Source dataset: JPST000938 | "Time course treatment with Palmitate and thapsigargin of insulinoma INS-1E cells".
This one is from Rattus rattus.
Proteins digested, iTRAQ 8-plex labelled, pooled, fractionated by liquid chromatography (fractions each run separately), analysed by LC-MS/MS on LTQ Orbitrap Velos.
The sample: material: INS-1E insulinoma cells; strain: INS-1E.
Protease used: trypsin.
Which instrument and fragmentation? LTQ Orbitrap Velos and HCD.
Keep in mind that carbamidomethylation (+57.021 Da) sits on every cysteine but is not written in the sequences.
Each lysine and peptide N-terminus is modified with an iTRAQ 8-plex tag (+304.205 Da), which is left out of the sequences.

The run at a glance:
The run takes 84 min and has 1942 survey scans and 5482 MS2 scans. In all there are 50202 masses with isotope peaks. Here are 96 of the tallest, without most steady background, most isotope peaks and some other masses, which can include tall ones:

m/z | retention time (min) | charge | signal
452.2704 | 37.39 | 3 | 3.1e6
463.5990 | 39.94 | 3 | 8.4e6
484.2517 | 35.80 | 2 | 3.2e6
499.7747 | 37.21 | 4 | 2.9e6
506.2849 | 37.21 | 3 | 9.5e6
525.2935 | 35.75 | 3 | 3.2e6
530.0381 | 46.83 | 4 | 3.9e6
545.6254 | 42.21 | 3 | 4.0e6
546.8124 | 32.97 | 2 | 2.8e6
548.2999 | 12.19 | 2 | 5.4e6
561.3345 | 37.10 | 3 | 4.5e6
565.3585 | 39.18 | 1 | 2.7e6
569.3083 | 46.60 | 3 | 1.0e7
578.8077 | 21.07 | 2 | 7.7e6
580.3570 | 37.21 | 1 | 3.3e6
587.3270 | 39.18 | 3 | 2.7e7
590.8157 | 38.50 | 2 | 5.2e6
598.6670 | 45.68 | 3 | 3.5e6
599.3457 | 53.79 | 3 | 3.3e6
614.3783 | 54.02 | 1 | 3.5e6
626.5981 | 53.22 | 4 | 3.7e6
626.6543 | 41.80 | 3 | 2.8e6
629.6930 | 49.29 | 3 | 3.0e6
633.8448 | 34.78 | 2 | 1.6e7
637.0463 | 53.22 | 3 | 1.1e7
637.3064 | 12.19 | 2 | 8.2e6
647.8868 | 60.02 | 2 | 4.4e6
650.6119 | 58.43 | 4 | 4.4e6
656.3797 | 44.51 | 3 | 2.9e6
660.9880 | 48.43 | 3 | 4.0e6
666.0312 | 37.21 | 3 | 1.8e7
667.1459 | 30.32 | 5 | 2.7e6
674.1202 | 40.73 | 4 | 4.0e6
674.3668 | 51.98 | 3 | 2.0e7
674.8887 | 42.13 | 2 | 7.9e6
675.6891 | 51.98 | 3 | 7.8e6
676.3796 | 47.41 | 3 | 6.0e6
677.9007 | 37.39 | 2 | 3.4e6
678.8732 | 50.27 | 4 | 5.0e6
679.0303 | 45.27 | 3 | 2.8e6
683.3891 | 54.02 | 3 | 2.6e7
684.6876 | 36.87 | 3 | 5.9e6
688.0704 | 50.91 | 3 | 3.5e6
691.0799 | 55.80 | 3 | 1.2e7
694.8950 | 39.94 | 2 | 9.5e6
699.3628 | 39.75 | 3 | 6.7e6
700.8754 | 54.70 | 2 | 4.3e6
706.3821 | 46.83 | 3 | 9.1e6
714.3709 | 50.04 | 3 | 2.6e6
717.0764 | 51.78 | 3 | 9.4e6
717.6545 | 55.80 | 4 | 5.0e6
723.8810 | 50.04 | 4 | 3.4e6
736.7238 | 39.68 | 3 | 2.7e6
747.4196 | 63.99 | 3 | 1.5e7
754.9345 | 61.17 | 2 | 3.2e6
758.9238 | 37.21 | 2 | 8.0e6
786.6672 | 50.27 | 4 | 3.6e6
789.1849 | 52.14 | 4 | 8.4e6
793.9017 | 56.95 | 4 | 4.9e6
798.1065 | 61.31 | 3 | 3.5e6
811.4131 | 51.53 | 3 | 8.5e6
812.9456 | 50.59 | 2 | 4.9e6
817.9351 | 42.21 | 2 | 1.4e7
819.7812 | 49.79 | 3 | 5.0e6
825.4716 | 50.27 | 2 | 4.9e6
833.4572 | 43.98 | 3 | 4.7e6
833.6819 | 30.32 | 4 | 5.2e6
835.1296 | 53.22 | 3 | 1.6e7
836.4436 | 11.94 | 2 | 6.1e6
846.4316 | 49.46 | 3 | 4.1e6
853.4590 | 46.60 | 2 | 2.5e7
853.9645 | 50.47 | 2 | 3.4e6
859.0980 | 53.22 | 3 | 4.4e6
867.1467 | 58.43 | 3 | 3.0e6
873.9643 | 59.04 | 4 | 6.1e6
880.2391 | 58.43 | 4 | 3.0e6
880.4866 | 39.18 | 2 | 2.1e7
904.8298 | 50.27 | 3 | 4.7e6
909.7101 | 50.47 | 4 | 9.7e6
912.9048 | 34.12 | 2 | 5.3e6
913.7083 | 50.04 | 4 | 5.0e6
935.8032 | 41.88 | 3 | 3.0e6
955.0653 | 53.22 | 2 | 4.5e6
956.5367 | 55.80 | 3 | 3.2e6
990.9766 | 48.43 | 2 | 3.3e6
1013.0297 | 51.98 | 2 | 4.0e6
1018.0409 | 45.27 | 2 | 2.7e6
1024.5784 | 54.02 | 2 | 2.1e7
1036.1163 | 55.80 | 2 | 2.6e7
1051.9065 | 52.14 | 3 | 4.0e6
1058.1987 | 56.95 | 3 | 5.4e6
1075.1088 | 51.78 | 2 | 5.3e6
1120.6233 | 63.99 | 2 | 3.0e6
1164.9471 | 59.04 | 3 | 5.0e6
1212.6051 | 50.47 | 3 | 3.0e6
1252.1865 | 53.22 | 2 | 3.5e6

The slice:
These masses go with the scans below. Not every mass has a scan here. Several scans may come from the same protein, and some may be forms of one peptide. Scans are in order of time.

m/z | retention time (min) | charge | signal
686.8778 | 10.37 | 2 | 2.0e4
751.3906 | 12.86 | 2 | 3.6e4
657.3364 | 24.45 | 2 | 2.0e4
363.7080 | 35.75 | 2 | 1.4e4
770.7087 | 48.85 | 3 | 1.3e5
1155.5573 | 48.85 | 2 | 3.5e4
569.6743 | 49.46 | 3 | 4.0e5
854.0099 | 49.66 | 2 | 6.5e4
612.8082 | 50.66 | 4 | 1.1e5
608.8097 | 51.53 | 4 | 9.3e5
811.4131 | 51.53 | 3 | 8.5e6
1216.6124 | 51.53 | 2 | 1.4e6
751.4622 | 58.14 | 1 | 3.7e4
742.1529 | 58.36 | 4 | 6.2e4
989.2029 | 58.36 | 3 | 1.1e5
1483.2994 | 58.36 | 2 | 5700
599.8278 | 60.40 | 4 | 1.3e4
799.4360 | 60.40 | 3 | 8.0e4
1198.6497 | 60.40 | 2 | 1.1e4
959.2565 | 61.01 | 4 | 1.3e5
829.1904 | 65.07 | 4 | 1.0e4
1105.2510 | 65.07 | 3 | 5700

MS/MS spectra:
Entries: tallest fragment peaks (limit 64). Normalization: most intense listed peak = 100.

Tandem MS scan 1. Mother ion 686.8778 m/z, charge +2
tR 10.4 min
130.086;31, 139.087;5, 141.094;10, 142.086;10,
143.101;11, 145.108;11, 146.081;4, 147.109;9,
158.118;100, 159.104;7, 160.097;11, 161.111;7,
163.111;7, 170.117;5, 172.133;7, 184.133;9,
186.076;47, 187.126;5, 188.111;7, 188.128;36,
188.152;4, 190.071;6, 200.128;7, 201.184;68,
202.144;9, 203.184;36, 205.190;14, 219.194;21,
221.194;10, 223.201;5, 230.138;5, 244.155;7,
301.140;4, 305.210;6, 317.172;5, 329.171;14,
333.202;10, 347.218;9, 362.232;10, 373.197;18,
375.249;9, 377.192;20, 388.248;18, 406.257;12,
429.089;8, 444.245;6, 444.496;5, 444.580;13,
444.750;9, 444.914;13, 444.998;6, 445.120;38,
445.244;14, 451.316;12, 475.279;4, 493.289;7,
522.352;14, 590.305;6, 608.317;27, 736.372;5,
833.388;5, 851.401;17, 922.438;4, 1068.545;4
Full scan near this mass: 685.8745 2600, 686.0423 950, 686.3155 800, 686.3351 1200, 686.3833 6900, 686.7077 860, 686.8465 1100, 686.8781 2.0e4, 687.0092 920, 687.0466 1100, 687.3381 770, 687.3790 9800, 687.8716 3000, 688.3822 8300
Interpreted peaks:
y1: 451.316
y2: 522.352
b1: 406.257
b2: 493.289
b3: 608.317
b4: 736.372
b5: 851.401
b6: 922.438
b2-H2O: 475.279
b3-H2O: 590.305
b5-H2O: 833.388
cleaved tag: 305.210
Shortlist: {"TSDQDAK": "90%"}
Source protein: La ribonucleoprotein 4B (Larp4b, A0A0G2K4I2, Rattus norvegicus)

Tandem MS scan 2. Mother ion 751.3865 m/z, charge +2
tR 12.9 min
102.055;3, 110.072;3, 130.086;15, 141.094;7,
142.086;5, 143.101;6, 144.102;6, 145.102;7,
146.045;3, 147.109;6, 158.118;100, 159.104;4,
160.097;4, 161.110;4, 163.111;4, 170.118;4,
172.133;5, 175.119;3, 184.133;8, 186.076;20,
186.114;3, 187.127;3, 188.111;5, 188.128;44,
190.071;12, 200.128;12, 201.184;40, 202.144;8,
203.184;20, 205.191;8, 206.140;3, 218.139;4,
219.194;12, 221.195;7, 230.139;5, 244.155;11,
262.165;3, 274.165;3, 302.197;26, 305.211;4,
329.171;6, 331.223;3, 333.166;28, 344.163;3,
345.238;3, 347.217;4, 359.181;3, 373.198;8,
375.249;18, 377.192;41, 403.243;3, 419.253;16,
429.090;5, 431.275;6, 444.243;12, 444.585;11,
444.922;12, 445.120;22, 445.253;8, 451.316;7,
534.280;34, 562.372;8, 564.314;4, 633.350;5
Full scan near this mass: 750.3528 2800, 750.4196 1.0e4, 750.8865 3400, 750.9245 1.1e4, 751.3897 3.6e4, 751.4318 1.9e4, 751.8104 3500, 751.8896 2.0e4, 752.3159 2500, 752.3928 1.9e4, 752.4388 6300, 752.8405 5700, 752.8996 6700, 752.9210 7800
Interpreted peaks:
y1: 451.316
b1: 419.253
b2: 534.280
b3: 633.350
y2-H2O: 562.372
imm E: 102.055
cleaved tag: 305.211
Shortlist: {"NDVCEEK": "90%"}
Source protein: Zinc finger protein 609 (Zfp609, D4ACN4, Rattus norvegicus)

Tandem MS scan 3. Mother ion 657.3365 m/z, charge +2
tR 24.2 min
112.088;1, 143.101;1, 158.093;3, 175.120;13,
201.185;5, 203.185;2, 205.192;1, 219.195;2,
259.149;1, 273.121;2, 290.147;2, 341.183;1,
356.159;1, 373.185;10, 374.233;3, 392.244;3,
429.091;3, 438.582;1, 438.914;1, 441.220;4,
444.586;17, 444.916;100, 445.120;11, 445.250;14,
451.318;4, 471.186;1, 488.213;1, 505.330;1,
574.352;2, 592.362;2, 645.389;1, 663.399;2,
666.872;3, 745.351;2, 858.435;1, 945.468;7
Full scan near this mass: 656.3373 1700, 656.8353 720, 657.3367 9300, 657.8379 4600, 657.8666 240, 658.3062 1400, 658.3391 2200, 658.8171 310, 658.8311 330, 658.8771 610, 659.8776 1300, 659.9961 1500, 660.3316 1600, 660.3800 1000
Interpreted peaks:
y1: 175.120
y2: 290.147
b1: 392.244
b2: 505.330
b3: 592.362
b4: 663.399
y1-NH3: 158.093
y2-NH3: 273.121
y3-CH4SO: 373.185
y4-CH4SO: 488.213
y7-CH4SO: 745.351
y8-CH4SO: 858.435
b3-H2O: 574.352
b4-H2O: 645.389
imm R-NH3: 112.088
Shortlist: {"SLSAVDM(ox)DR": "90%"}
Source protein: FYVE, RhoGEF and PH domain containing 6 (Fgd6, A0A0G2K7L6, Rattus norvegicus)

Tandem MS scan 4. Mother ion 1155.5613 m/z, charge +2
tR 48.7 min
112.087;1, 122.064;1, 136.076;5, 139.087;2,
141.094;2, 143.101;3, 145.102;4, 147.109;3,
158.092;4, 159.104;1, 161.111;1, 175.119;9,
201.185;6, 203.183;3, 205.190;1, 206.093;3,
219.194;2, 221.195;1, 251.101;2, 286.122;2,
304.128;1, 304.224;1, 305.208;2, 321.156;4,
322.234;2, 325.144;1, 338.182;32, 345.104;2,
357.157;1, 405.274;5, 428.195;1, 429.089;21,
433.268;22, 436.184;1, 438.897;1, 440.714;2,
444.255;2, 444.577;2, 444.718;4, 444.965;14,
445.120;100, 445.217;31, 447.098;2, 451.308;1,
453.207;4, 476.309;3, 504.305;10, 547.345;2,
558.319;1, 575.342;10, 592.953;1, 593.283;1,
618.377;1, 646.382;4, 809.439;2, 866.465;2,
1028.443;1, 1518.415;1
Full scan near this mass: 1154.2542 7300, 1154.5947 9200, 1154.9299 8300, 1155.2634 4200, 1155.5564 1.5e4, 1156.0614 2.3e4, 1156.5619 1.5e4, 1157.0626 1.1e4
Interpreted peaks:
y1: 175.119
y2: 338.182
y3: 453.207
y9: 1028.443
b1: 433.268
b2: 504.305
b3: 575.342
b4: 646.382
b5: 809.439
b6: 866.465
y1-NH3: 158.092
y2-NH3: 321.156
y3-NH3: 436.184
b3-NH3: 558.319
a1: 405.274
a2: 476.309
a3: 547.345
a4: 618.377
int. GVM(ox): 304.128
int. GGDD: 345.104
imm R-NH3: 112.087
imm Y: 136.076
cleaved tag: 305.208
Shortlist: {"QAAAYGLGVM(ox)AQFGGDDYR": "99%"}
Source protein: Ran-binding protein 6 (Ranbp6, D4A634, Rattus norvegicus)

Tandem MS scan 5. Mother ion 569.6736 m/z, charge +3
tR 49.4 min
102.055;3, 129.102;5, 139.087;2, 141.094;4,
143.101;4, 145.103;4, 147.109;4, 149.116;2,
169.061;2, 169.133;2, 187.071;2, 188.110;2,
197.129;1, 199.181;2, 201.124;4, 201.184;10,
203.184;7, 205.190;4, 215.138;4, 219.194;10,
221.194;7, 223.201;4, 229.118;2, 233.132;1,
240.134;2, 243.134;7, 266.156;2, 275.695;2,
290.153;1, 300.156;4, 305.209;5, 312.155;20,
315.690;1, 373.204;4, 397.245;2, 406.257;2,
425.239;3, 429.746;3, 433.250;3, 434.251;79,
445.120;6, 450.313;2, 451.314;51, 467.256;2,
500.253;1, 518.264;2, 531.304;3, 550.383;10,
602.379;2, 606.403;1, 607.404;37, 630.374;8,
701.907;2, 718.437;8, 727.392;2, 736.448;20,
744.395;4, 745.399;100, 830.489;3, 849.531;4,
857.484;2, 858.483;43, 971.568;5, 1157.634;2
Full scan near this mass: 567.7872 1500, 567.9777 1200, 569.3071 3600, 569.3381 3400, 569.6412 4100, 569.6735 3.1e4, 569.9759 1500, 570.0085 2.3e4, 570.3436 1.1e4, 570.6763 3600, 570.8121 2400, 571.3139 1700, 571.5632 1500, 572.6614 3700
Interpreted peaks:
y1: 451.314
y2: 550.383
y2(2+): 275.695
y3: 607.404
y4: 736.448
y5: 849.531
b1: 434.251
b2: 531.304
b3: 630.374
b4: 745.399
b5: 858.483
b6: 971.568
b8: 1157.634
y4-H2O: 718.437
b4-H2O: 727.392
a1: 406.257
a3: 602.379
a5: 830.489
int. EG-H2O: 169.061
int. PV-CO: 169.133
int. EG: 187.071
int. PV: 197.129
int. DI-CO: 201.124
int. IE-CO: 215.138
int. DI: 229.118
int. IE: 243.134
int. IEG: 300.156
int. PVD: 312.155
int. PVDI: 425.239
imm E: 102.055
cleaved tag: 305.209
Shortlist: {"EPVDIIEGVK": "99%"}
Source protein: Succinate--CoA ligase [ADP-forming] subunit beta, mitochondrial (Sucla2, A0A8I6A1U8, Rattus norvegicus)

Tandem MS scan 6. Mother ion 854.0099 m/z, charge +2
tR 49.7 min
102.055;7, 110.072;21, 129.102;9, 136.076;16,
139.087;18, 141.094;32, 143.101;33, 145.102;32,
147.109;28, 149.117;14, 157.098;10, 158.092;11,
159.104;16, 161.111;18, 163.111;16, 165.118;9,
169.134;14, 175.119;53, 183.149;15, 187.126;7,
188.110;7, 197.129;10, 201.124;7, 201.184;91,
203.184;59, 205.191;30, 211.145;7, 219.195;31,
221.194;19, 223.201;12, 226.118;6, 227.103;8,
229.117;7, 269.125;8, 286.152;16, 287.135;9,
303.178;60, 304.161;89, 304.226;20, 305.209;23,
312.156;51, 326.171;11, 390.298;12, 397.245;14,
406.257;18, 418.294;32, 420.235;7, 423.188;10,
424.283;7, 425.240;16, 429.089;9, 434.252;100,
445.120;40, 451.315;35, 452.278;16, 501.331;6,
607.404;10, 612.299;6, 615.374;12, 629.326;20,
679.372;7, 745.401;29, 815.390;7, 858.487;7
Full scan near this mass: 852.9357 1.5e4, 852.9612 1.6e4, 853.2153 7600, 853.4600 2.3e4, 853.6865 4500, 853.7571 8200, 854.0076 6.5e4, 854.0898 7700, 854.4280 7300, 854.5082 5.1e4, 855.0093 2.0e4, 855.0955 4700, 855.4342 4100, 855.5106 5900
Same neutral mass as scan 5, at another charge and at about the same time. Shared peaks include scan 5's b1, b4, b5, y1 and y3.
Interpreted peaks:
y1: 451.315
y3: 607.404
b1: 434.252
b4: 745.401
b5: 858.487
a1: 406.257
imm E: 102.055
cleaved tag: 305.209
Shortlist: {"EPVDIIEGVK": "90%"}
Source protein: Succinate--CoA ligase [ADP-forming] subunit beta, mitochondrial (Sucla2, A0A8I6A1U8, Rattus norvegicus)

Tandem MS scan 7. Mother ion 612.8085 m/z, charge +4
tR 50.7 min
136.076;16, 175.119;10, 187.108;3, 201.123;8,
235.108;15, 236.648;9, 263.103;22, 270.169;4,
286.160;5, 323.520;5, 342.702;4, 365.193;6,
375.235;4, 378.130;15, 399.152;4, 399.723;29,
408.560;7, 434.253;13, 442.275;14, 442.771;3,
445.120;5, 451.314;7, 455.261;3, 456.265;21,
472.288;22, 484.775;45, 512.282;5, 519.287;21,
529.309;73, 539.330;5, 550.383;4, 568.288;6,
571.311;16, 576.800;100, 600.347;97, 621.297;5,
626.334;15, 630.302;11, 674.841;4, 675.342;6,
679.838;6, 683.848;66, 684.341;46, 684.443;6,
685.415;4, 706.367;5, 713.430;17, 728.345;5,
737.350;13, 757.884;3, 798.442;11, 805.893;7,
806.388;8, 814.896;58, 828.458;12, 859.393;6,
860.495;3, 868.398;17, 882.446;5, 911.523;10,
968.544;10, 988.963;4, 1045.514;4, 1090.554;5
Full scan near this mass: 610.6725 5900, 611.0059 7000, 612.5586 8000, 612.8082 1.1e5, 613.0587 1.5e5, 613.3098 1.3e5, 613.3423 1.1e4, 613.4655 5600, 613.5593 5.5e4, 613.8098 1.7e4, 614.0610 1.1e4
Interpreted peaks: nothing assigned
Shortlist: not identified

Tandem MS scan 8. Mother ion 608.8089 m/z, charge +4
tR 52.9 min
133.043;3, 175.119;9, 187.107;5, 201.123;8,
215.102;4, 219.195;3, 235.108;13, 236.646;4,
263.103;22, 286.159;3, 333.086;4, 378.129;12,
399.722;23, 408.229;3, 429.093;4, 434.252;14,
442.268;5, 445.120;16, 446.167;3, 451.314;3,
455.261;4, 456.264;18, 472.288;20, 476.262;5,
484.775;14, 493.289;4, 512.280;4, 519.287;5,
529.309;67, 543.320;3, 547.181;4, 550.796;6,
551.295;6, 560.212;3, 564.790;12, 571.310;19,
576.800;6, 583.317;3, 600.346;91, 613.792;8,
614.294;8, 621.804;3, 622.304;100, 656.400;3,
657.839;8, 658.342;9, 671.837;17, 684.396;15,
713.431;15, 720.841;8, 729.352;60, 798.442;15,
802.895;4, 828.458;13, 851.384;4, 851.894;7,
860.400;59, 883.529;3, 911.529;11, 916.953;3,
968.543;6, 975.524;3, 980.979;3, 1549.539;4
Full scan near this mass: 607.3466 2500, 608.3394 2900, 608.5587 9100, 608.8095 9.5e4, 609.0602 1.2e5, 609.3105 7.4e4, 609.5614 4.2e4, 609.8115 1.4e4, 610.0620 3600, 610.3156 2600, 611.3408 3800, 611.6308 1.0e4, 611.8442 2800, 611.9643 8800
Interpreted peaks:
y1: 175.119
y4: 472.288
y4(2+): 236.646
y5: 529.309
y6: 600.346
y7: 713.431
y8: 828.458
y9: 975.524
b1: 434.252
b2: 571.310
b2(2+): 286.159
b3: 684.396
b4: 798.442
b4(2+): 399.722
b5: 911.529
b5(2+): 456.264
b6: 968.543
b6(2+): 484.775
b7(2+): 564.790
b8(2+): 622.304
b9(2+): 671.837
b10(2+): 729.352
b11(2+): 802.895
b12(2+): 860.400
b13(2+): 916.953
b15(2+): 980.979
y4-NH3: 455.261
y5-NH3: 512.280
y6-NH3: 583.317
b6-NH3(2+): 476.262
b8-NH3(2+): 613.792
b10-NH3(2+): 720.841
b12-H2O(2+): 851.384
b12-NH3(2+): 851.894
a2: 543.320
a3: 656.400
a5: 883.529
int. DV-CO: 187.107
int. SI: 201.123
int. DV: 215.102
int. DF-CO: 235.108
int. DF: 263.103
int. GCD: 333.086
int. DFD: 378.129
int. LGCD: 446.167
imm C(cam): 133.043
b8-NH3(2+) iso1: 614.294
Shortlist: {"EHINLGCDVDFDIAGPSIR": "99%"}
Source protein: Non-selective voltage-gated ion channel VDAC1 (Vdac1, Q9Z2L0, Rattus norvegicus)

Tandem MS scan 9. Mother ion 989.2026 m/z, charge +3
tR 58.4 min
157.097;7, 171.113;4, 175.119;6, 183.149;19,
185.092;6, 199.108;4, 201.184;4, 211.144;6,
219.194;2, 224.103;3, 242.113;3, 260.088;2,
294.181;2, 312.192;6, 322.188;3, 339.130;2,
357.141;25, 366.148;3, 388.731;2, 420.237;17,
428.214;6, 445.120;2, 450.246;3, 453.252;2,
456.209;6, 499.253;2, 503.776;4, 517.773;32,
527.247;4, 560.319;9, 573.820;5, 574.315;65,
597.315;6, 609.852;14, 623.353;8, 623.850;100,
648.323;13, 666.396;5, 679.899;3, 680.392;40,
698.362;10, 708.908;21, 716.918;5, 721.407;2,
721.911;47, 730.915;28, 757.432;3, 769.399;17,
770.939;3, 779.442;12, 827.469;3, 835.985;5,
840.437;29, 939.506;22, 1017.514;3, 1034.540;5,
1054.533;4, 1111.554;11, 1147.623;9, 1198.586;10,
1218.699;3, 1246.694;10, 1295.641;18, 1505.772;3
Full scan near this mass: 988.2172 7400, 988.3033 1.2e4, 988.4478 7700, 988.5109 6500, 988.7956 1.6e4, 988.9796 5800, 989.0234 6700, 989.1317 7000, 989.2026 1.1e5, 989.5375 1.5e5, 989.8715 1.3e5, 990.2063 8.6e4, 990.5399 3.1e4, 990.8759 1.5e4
Interpreted peaks:
y1: 175.119
y2: 322.188
y3: 450.246
y4: 597.315
y5: 698.362
y6: 769.399
y7: 840.437
y8: 939.506
y9: 1054.533
y10: 1111.554
y11: 1198.586
y12: 1295.641
y12(2+): 648.323
y14: 1505.772
b1: 420.237
b4(2+): 388.731
b5(2+): 453.252
b6: 1034.540
b6(2+): 517.773
b7: 1147.623
b7(2+): 574.315
b8: 1246.694
b8(2+): 623.850
b9(2+): 680.392
b10(2+): 730.915
b11(2+): 779.442
b12(2+): 835.985
b6-NH3: 1017.514
b10-H2O(2+): 721.911
b12-NH3(2+): 827.469
a8: 1218.699
int. PS-CO: 157.097
int. VA: 171.113
int. PL-CO: 183.149
int. PS: 185.092
int. TP: 199.108
int. PL: 211.144
int. PSG-H2O: 224.103
int. PSG: 242.113
int. SGD: 260.088
int. ITP-H2O: 294.181
int. ITP: 312.192
int. PSGD: 357.141
int. PSGDV: 456.209
int. PSGDVA: 527.247
Shortlist: {"DSLREELVITPLPSGDVAATFQFR": "99%"}
Source protein: Phosphatidylinositol glycan anchor biosynthesis, class T (Pigt, A0A8I6GIH3, Rattus norvegicus)

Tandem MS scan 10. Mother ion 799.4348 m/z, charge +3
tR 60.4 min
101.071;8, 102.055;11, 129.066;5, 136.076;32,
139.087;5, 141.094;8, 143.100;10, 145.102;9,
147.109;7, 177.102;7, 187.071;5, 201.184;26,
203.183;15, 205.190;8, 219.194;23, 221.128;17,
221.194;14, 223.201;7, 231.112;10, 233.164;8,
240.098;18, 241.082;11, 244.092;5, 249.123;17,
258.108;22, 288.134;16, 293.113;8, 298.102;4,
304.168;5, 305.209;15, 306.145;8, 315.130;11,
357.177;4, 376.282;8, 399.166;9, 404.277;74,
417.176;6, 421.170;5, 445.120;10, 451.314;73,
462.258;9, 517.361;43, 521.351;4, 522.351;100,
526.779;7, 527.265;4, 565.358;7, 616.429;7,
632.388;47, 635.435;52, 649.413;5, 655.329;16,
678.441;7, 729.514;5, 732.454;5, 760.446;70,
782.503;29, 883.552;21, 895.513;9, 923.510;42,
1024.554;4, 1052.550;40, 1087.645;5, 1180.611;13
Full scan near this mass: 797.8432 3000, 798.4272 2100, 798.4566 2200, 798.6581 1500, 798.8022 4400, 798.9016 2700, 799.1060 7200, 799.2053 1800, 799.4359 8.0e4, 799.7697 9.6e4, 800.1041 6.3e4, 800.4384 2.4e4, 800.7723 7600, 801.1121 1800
Interpreted peaks:
y1: 451.314
y2: 522.351
y3: 635.435
y4: 782.503
y5: 883.552
y7: 1087.645
b1: 404.277
b2: 517.361
b3: 632.388
b4: 760.446
b5: 923.510
b6: 1052.550
b7: 1180.611
a1: 376.282
a4: 732.454
a5: 895.513
a6: 1024.554
int. EG: 187.071
int. FT-CO: 221.128
int. FT-H2O: 231.112
int. EQ-H2O: 240.098
int. DQ: 244.092
int. FT: 249.123
int. EQ: 258.108
int. GFT-H2O: 288.134
int. YE: 293.113
int. GFT: 306.145
int. QEG: 315.130
int. LDQ: 357.177
int. QYE: 421.170
imm Q: 101.071
imm E: 102.055
imm Y: 136.076
cleaved tag: 305.209
Shortlist: {"VLDQYEQEGFTFLAK": "99%"}
Source protein: Ubiquitin-like modifier-activating enzyme ATG7 (Atg7, Q641Y5, Rattus norvegicus)

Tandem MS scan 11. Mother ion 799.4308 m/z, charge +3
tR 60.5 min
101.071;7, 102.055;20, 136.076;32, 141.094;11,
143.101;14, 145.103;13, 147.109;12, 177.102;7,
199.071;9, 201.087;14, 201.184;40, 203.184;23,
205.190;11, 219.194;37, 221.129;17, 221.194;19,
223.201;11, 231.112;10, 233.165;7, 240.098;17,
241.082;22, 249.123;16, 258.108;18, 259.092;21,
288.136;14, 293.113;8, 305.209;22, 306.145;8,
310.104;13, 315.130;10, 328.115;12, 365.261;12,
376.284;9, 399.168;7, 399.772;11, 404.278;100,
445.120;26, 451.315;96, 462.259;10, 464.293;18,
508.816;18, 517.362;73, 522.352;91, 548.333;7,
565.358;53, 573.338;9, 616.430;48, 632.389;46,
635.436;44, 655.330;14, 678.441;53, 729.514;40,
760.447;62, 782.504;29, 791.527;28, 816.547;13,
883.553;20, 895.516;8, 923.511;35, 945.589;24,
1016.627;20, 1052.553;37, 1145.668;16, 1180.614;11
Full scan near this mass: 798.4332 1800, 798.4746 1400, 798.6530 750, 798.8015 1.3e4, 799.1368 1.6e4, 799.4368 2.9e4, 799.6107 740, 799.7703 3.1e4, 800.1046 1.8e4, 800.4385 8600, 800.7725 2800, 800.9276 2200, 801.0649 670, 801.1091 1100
The same precursor as scan 10 and at about the same time. Recurring here: that scan's b5, b6, b7, y1, y2, y3, y4 and y5.
Interpreted peaks:
y1: 451.315
y2: 522.352
y3: 635.436
y4: 782.504
y5: 883.553
b1: 404.278
b2: 517.362
b3: 632.389
b4: 760.447
b5: 923.511
b6: 1052.553
b7: 1180.614
a1: 376.284
a5: 895.516
int. FT-CO: 221.129
int. FT-H2O: 231.112
int. EQ-H2O: 240.098
int. FT: 249.123
int. EQ: 258.108
int. GFT-H2O: 288.136
int. YE: 293.113
int. GFT: 306.145
int. QEG: 315.130
imm Q: 101.071
imm E: 102.055
imm Y: 136.076
cleaved tag: 305.209
Shortlist: {"VLDQYEQEGFTFLAK": "99%"}
Source protein: Ubiquitin-like modifier-activating enzyme ATG7 (Atg7, Q641Y5, Rattus norvegicus)

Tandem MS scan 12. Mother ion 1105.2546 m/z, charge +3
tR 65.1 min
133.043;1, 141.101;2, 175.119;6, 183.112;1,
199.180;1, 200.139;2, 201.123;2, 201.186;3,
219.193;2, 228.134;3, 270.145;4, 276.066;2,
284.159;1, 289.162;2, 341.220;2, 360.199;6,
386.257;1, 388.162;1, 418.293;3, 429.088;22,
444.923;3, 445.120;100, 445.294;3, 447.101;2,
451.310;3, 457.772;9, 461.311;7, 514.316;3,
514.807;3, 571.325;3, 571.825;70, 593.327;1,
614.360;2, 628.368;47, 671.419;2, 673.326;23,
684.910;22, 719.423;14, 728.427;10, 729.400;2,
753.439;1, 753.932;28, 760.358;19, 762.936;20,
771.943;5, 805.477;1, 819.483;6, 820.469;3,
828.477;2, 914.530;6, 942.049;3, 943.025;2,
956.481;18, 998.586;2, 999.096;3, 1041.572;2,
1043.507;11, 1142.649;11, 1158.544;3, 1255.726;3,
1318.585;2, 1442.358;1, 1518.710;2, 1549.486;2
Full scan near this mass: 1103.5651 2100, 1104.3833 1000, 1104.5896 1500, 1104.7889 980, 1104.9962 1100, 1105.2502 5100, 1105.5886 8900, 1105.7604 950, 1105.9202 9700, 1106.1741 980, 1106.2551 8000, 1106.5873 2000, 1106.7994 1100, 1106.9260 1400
Interpreted peaks:
y1: 175.119
y2: 289.162
y3: 360.199
y6: 673.326
y7: 760.358
y9: 956.481
y10: 1043.507
y11: 1158.544
y12: 1318.585
b1: 461.311
b5: 914.530
b5(2+): 457.772
b6(2+): 514.316
b7: 1142.649
b7(2+): 571.825
b8: 1255.726
b8(2+): 628.368
b9(2+): 684.910
b10(2+): 728.427
b11(2+): 771.943
b12(2+): 828.477
b14(2+): 942.049
b15(2+): 998.586
b10-H2O(2+): 719.423
b11-H2O(2+): 762.936
b12-H2O(2+): 819.483
int. LS-H2O: 183.112
int. IN-CO: 200.139
int. LS: 201.123
int. IN: 228.134
int. CD: 276.066
int. SPV: 284.159
int. LIN: 341.220
int. NLC: 388.162
imm C(cam): 133.043
b15(2+) iso1: 999.096
Shortlist: {"RPQLDLDILSSLINLCDSPVSPSEANR": "99%"}
Source protein: Family with sequence similarity 110, member A (Fam110a, A0A8I5ZVL3, Rattus norvegicus)

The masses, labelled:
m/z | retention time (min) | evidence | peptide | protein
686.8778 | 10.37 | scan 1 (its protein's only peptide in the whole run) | TSDQDAK | Larp4b (rests on one peptide)
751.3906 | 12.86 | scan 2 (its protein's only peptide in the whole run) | NDVCEEK | Zfp609 (rests on one peptide)
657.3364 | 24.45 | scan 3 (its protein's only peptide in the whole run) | SLSAVDM(ox)DR | Fgd6 (rests on one peptide)
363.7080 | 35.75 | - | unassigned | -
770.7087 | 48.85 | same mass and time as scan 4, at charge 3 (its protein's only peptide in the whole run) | QAAAYGLGVM(ox)AQFGGDDYR | Ranbp6 (rests on one peptide)
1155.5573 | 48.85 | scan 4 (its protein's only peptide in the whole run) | QAAAYGLGVM(ox)AQFGGDDYR | Ranbp6 (rests on one peptide)
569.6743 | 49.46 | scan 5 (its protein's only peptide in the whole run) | EPVDIIEGVK | Sucla2 (rests on one peptide)
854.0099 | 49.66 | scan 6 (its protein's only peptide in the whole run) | EPVDIIEGVK | Sucla2 (rests on one peptide)
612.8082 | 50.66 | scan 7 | unassigned | -
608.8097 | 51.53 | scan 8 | EHINLGCDVDFDIAGPSIR | Vdac1
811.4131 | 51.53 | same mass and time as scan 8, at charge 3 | EHINLGCDVDFDIAGPSIR | Vdac1
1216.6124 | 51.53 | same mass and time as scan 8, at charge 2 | EHINLGCDVDFDIAGPSIR | Vdac1
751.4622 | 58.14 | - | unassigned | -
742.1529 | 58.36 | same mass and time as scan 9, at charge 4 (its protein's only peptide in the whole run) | DSLREELVITPLPSGDVAATFQFR | Pigt (rests on one peptide)
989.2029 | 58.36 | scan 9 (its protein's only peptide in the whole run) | DSLREELVITPLPSGDVAATFQFR | Pigt (rests on one peptide)
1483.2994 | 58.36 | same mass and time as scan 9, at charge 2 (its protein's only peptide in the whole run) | DSLREELVITPLPSGDVAATFQFR | Pigt (rests on one peptide)
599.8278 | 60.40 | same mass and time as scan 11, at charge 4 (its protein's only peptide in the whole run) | VLDQYEQEGFTFLAK | Atg7 (rests on one peptide)
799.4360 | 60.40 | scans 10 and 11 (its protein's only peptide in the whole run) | VLDQYEQEGFTFLAK | Atg7 (rests on one peptide)
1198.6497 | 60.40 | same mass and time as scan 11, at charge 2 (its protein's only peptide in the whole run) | VLDQYEQEGFTFLAK | Atg7 (rests on one peptide)
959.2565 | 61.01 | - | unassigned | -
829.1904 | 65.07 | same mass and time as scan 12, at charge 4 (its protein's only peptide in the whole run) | RPQLDLDILSSLINLCDSPVSPSEANR | Fam110a (rests on one peptide)
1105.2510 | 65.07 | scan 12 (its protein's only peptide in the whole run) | RPQLDLDILSSLINLCDSPVSPSEANR | Fam110a (rests on one peptide)